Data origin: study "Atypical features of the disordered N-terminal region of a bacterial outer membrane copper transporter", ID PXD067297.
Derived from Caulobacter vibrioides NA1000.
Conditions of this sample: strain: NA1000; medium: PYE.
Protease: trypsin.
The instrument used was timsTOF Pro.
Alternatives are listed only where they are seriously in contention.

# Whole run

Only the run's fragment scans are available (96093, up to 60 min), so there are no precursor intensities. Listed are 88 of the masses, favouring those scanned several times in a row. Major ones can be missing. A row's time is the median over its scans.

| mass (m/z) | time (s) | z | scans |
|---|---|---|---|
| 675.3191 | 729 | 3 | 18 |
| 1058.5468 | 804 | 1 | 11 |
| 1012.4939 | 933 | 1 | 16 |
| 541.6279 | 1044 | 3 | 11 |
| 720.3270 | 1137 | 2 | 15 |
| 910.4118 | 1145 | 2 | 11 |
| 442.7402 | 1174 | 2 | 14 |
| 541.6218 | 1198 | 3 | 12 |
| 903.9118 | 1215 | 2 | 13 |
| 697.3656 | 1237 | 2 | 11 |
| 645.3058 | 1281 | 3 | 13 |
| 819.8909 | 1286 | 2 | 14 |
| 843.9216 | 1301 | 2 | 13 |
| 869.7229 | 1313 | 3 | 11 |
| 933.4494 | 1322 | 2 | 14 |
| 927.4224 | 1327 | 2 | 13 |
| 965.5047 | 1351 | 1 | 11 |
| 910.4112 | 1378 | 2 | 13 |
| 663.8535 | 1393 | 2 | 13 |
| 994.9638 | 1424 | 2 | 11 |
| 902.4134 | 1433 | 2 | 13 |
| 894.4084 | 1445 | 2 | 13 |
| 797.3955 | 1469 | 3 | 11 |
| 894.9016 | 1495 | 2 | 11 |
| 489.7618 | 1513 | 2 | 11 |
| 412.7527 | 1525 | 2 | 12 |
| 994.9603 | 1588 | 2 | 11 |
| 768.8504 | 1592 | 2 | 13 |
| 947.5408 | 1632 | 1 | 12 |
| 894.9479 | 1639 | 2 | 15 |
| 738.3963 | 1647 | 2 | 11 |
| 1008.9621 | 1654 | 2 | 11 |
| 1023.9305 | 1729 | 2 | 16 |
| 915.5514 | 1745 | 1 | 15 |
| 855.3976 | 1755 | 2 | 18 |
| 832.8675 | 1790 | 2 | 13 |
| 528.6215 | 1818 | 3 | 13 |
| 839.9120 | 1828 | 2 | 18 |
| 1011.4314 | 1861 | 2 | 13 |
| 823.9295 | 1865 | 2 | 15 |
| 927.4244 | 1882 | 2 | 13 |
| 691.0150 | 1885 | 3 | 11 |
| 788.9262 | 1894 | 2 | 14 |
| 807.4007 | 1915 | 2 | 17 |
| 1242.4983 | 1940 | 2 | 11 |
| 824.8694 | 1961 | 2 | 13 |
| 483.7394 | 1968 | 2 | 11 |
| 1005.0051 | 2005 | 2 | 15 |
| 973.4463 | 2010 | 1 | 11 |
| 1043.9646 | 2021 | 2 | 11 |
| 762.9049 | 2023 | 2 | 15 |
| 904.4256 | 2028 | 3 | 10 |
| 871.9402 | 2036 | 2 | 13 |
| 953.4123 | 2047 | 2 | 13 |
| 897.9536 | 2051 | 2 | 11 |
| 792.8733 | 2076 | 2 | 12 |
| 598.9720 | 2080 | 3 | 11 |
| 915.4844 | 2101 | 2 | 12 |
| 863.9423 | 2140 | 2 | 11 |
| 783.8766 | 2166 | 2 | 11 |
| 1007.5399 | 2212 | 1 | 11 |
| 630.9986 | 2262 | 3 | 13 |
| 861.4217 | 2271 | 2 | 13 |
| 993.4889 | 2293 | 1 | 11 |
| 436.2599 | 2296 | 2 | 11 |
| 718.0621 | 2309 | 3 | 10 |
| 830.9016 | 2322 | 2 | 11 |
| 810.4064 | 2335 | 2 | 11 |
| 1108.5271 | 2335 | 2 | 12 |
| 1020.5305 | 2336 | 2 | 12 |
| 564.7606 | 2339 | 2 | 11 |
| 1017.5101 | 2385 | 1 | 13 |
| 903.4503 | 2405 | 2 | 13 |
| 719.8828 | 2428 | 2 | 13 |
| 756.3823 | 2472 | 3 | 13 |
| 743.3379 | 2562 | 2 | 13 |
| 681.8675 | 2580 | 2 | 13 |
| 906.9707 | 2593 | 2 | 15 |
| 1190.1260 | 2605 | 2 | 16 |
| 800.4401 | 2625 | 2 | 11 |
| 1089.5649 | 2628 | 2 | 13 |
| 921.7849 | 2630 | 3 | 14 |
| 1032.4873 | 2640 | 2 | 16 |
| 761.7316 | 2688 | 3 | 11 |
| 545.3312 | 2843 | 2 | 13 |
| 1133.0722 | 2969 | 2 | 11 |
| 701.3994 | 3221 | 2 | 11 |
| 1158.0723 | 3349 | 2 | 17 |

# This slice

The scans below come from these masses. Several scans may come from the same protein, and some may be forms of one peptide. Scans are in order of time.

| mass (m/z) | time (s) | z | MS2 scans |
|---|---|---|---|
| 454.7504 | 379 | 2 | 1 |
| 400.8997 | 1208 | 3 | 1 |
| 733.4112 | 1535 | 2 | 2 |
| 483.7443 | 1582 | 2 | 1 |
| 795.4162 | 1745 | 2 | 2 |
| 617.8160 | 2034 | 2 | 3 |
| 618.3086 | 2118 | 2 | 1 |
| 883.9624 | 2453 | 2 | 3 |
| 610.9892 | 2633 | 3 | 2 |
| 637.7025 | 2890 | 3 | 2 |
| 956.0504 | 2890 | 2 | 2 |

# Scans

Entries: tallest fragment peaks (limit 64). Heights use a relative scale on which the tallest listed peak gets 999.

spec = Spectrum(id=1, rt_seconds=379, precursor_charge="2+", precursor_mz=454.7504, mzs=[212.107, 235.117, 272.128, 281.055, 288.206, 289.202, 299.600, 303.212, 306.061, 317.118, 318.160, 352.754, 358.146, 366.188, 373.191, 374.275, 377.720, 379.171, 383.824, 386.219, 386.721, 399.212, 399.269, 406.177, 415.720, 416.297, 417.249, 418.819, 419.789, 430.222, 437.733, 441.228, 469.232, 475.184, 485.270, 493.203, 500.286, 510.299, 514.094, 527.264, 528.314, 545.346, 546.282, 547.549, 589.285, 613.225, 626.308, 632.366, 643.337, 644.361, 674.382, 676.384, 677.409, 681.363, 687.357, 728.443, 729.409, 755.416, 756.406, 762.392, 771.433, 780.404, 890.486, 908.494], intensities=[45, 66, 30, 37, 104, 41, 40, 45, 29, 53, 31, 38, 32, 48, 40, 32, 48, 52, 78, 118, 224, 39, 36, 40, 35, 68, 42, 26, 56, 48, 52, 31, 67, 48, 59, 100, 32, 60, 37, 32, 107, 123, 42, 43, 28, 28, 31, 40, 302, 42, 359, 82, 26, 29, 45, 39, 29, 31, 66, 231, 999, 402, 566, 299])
First choice: HPEELRK
Reliability: 99%
Not ruled out: none
Source protein: ABC transporter ATP-binding protein (CCNA_03681, A0A0H3CDR3)
What each peak is:
  303.212 y2
  416.297 y3
  545.346 y4
  674.382 y5
  771.433 y6
  386.219 y6++
  235.117 b2
  493.203 b4
  762.392 b6
  399.269 y3-NH3
  528.314 y4-NH3
  475.184 b4-H2O
  373.191 b6-NH3++
  908.494 precursor

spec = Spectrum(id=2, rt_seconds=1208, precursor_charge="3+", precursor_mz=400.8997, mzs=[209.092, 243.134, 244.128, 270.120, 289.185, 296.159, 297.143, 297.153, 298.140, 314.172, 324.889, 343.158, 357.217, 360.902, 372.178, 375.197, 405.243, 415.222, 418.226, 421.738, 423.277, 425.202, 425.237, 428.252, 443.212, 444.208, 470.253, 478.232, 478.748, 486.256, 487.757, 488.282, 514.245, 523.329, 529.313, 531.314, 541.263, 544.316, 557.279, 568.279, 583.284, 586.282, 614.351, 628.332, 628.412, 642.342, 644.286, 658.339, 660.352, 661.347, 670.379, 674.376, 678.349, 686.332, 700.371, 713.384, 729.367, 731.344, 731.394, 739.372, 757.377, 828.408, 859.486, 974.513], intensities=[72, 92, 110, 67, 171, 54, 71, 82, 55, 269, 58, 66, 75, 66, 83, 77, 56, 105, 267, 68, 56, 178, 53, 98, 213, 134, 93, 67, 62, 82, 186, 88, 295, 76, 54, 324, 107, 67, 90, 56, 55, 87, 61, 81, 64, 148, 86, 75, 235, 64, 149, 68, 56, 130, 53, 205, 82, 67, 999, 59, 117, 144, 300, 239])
First choice: IIDKAELEAAK
Reliability: 99%
Not ruled out: none
Source protein: ABC transporter ATP-binding protein (CCNA_03681, A0A0H3CDR3)
What each peak is:
  289.185 y3
  418.226 y4
  531.314 y5
  660.352 y6
  731.394 y7
  859.486 y8
  974.513 y9
  487.757 y9++
  670.379 b6
  642.342 y6-H2O
  713.384 y7-H2O
  421.738 y8-NH3++
  478.748 y9-H2O++
  523.329 b5-H2O
  243.134 int EL
  244.128 int DK
  296.159 int AEL-H2O
  314.172 int AEL
  372.178 int ELE
  428.252 int IDKA
  443.212 int AELE
  444.208 int DKAE

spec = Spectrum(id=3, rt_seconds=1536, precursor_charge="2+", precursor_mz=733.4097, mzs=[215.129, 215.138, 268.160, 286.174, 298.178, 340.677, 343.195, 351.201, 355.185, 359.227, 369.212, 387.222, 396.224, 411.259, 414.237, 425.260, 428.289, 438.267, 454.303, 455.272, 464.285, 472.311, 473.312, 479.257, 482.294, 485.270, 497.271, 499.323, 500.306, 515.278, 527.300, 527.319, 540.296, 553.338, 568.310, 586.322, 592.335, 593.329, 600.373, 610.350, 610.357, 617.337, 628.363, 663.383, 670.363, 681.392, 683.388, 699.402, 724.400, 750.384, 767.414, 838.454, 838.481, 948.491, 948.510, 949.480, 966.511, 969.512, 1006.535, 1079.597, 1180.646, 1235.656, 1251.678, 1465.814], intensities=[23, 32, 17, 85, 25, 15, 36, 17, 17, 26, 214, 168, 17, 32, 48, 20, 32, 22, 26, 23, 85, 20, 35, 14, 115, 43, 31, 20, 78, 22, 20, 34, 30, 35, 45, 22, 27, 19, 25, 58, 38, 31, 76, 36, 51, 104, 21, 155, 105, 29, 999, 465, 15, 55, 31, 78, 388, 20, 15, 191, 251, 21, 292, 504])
First choice: TIATLQAPTSGHIR
Reliability: 99%
Not ruled out: none
Source protein: ABC transporter ATP-binding protein (CCNA_03681, A0A0H3CDR3)
What each peak is:
  425.260 y3
  670.363 y6
  767.414 y7
  838.454 y8
  966.511 y9
  1079.597 y10
  540.296 y10++
  1180.646 y11
  1251.678 y12
  215.138 b2
  286.174 b3
  387.222 b4
  500.306 b5
  628.363 b6
  699.402 b7
  750.384 y7-NH3
  948.510 y9-H2O
  949.480 y9-NH3
  617.337 y12-H2O++
  369.212 b4-H2O
  482.294 b5-H2O
  610.357 b6-H2O
  681.392 b7-H2O
  359.227 a4
  472.311 a5
  600.373 a6
  724.400 precursor-H2O++
  1465.814 precursor
  343.195 int TLQ

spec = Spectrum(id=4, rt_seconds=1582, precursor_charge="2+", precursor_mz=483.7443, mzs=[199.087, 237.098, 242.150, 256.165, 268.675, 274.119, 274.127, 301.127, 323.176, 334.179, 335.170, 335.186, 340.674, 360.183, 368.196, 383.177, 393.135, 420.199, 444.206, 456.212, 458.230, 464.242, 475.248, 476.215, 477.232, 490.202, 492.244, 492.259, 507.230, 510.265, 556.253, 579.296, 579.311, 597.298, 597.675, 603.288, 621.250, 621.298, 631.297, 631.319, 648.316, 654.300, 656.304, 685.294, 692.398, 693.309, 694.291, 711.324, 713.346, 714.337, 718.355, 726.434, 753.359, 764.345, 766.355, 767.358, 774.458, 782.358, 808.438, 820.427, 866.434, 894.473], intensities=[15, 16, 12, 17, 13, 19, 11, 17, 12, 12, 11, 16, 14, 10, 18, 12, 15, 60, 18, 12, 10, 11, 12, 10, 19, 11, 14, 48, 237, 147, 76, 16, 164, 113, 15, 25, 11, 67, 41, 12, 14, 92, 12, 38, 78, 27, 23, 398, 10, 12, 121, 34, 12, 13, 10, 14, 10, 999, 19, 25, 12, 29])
First choice: AIAGFSGGMR
Reliability: 99%
Not ruled out: none
Source protein: ABC transporter ATP-binding protein (CCNA_03681, A0A0H3CDR3)
What each peak is:
  420.199 y4
  507.230 y5
  654.300 y6
  711.324 y7
  782.358 y8
  256.165 b3
  490.202 y5-NH3
  693.309 y7-H2O
  694.291 y7-NH3
  764.345 y8-H2O
  242.150 int IAG

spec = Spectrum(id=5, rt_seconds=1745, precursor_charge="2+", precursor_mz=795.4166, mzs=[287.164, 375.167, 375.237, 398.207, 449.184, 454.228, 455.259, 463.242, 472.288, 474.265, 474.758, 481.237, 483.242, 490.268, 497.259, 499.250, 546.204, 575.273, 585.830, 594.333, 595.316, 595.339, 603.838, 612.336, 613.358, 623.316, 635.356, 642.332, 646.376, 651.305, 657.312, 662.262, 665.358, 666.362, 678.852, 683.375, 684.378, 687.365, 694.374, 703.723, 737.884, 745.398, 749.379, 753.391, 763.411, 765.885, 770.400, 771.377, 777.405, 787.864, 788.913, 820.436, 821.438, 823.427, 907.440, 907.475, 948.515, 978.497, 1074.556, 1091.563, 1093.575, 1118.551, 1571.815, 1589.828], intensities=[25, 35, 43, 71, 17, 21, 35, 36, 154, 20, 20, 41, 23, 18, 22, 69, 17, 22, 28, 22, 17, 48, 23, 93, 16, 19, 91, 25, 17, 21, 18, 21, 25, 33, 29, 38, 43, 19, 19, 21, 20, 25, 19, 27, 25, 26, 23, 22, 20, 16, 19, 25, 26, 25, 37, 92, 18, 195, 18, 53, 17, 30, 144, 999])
First choice: no peptide assigned

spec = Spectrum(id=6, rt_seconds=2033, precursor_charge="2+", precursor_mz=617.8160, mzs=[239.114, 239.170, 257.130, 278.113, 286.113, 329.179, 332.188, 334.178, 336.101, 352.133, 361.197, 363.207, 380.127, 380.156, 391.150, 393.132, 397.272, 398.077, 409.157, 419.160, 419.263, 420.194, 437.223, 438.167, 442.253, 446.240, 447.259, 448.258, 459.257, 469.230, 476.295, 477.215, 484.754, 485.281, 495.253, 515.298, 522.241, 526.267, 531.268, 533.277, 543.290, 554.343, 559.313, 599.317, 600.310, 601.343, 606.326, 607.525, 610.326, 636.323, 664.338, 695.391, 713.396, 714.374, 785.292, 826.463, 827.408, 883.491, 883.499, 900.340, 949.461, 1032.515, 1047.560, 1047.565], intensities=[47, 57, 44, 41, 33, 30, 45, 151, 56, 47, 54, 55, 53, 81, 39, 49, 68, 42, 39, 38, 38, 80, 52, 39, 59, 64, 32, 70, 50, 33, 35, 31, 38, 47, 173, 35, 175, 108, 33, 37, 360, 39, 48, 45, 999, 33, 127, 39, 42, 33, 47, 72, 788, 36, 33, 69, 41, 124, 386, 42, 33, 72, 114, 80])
First choice: GMYGLLGPNGAGK
Reliability: 99%
Not ruled out: none
Source protein: ABC transporter ATP-binding protein (CCNA_03681, A0A0H3CDR3)
What each peak is:
  332.188 y4
  446.240 y5
  543.290 y6
  600.310 y7
  713.396 y8
  826.463 y9
  883.499 y10
  442.253 y10++
  352.133 b3
  409.157 b4
  522.241 b5
  526.267 y6-NH3
  391.150 b4-H2O
  334.178 int YGL
  447.259 int YGLL

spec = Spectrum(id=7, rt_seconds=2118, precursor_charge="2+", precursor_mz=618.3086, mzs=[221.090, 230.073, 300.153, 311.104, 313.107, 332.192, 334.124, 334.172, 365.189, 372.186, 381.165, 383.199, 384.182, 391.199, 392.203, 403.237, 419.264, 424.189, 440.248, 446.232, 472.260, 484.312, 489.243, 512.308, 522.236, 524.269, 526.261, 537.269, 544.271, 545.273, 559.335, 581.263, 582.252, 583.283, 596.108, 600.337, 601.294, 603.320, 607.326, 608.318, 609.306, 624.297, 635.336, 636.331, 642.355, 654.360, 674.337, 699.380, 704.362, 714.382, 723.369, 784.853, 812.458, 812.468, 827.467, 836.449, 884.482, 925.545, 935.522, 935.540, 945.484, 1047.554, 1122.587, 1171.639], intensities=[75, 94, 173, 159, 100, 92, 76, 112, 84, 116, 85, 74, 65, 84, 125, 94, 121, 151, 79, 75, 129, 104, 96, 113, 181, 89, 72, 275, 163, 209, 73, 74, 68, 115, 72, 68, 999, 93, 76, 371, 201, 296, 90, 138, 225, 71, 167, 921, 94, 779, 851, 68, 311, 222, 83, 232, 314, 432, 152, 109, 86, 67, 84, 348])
Compared with scan 6, this peptide measures about 0.99 Da heavier. Shared peaks include that scan's b5 and y4. Shifted by that mass: that scan's y6 to 544.271, y7 to 601.294, y8 to 714.382, y9 to 827.467, y10 to 884.482.
First choice: GMYGLLGPN(deam)GAGK
Reliability: 95%
Not ruled out: none
Source protein: ABC transporter ATP-binding protein (CCNA_03681, A0A0H3CDR3)
What each peak is:
  332.192 y4
  544.271 y6
  601.294 y7
  714.382 y8
  827.467 y9
  884.482 y10
  1047.554 y11
  522.236 b5
  334.124 b3-H2O
  674.337 b7-H2O
  609.306 precursor-H2O++

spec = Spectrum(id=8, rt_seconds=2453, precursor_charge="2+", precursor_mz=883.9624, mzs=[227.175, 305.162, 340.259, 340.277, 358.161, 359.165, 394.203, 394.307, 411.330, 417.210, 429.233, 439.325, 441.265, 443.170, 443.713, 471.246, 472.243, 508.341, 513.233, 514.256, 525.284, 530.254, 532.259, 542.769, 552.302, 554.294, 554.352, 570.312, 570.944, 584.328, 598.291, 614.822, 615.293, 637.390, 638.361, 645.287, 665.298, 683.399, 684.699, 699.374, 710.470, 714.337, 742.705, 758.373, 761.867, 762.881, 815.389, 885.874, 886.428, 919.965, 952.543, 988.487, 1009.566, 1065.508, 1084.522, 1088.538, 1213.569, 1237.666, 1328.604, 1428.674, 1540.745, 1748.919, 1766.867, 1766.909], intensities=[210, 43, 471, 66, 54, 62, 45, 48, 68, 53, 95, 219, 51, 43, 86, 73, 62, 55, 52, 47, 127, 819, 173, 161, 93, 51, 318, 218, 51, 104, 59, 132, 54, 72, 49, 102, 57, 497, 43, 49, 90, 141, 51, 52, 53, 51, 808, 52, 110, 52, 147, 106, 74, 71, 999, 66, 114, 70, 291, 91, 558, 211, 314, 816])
First choice: LIIVDEPTAGLDPEER
Reliability: 99%
Not ruled out: none
Source protein: ABC transporter ATP-binding protein (CCNA_03681, A0A0H3CDR3)
What each peak is:
  530.254 y4
  645.287 y5
  758.373 y6
  815.389 y7
  886.428 y8
  443.713 y8++
  1084.522 y10
  542.769 y10++
  1213.569 y11
  1328.604 y12
  714.337 y13++
  1540.745 y14
  227.175 b2
  340.259 b3
  439.325 b4
  554.352 b5
  683.399 b6
  952.543 b9
  1009.566 b10
  1237.666 b12
  513.233 y4-NH3
  598.291 y11-H2O++
  761.867 y14-H2O++
  411.330 a4
  1766.909 precursor

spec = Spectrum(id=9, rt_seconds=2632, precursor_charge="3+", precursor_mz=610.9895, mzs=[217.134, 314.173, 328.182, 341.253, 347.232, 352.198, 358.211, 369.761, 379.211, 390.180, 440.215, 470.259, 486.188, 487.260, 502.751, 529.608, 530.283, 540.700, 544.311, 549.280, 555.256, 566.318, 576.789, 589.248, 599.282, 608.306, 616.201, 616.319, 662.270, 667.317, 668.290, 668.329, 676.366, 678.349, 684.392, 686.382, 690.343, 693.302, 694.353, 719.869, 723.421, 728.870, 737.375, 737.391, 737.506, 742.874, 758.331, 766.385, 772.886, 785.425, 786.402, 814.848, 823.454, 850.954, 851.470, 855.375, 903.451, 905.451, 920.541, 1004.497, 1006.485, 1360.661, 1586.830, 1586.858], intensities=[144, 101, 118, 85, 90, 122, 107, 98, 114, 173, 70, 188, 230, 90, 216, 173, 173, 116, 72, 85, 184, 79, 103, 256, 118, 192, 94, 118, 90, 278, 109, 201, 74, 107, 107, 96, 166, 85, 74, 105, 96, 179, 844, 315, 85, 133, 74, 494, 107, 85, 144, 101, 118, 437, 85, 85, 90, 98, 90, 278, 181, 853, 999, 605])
First choice: MLIIENLTHVYGNGTR
Reliability: 99%
Not ruled out: none
Source protein: ABC transporter ATP-binding protein (CCNA_03681, A0A0H3CDR3)
What each peak is:
  667.317 y6
  766.385 y7
  903.451 y8
  1004.497 y9
  502.751 y9++
  616.319 y11++
  1360.661 y12
  737.375 y13++
  1586.830 y14
  358.211 b3
  728.870 y13-NH3++
  217.134 a2
  352.198 int LTH
  470.259 int IIEN

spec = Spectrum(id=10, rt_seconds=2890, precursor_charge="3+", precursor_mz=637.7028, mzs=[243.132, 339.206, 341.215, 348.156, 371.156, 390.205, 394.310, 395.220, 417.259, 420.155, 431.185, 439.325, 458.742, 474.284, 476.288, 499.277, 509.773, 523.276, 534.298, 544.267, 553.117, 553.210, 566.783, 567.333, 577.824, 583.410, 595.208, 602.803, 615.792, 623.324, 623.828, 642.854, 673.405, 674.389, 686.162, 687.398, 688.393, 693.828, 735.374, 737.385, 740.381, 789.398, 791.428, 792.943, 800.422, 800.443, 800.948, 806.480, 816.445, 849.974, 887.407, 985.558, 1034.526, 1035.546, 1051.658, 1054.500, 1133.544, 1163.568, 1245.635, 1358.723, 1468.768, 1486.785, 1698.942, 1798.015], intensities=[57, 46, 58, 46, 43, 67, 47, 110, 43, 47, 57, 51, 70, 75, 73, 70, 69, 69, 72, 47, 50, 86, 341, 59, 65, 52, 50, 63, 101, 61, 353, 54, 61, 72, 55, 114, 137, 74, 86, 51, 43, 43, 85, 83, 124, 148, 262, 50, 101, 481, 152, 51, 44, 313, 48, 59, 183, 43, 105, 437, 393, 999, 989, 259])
First choice: LVVLQLLSEGADKEAVAR
Reliability: 99%
Not ruled out: none
Source protein: FrnE protein (CCNA_01919, A0A0H3C932)
What each peak is:
  673.405 y6
  458.742 y9++
  523.276 y10++
  566.783 y11++
  1245.635 y12
  623.324 y12++
  1358.723 y13
  1486.785 y14
  800.443 y15++
  1698.942 y16
  849.974 y16++
  1798.015 y17
  1468.768 y14-H2O
  735.374 y14-NH3++
  791.428 y15-H2O++
  800.948 y15++ M+1

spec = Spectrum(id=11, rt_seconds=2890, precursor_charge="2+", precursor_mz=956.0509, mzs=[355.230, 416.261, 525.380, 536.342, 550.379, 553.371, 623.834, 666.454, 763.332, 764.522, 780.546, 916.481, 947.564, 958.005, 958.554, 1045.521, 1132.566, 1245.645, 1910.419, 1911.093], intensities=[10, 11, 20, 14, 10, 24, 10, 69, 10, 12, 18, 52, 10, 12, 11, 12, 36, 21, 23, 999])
First choice: LVVLQLLSEGADKEAVAR
Reliability: 90%
Not ruled out: none
Source protein: FrnE protein (CCNA_01919, A0A0H3C932)
What each peak is:
  416.261 y4
  916.481 y9
  1045.521 y10
  1132.566 y11
  1245.645 y12
  553.371 b5
  666.454 b6
  536.342 b5-NH3
  1911.093 precursor

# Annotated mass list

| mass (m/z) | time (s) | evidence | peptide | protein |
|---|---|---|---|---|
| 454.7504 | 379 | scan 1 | HPEELRK | ABC transporter ATP-binding protein (A0A0H3CDR3) |
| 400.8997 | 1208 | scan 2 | IIDKAELEAAK | ABC transporter ATP-binding protein (A0A0H3CDR3) |
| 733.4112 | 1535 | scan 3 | TIATLQAPTSGHIR | ABC transporter ATP-binding protein (A0A0H3CDR3) |
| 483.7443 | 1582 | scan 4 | AIAGFSGGMR | ABC transporter ATP-binding protein (A0A0H3CDR3) |
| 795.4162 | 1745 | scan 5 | unknown | - |
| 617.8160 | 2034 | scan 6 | GMYGLLGPNGAGK | ABC transporter ATP-binding protein (A0A0H3CDR3) |
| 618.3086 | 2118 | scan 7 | GMYGLLGPN(deam)GAGK | ABC transporter ATP-binding protein (A0A0H3CDR3) |
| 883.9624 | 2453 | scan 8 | LIIVDEPTAGLDPEER | ABC transporter ATP-binding protein (A0A0H3CDR3) |
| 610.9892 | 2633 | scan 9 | MLIIENLTHVYGNGTR | ABC transporter ATP-binding protein (A0A0H3CDR3) |
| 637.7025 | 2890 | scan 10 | LVVLQLLSEGADKEAVAR | FrnE protein (A0A0H3C932) |
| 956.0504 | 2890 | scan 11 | LVVLQLLSEGADKEAVAR | FrnE protein (A0A0H3C932) |

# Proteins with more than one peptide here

- Scans 1, 2, 3, 4, 6, 7, 8 and 9: 7 peptides of ABC transporter ATP-binding protein (CCNA_03681, A0A0H3CDR3). These scans cover residues 1-16, 28-40, 46-59, 68-74, 130-139, 154-169 and 231-241 of its 294 residues.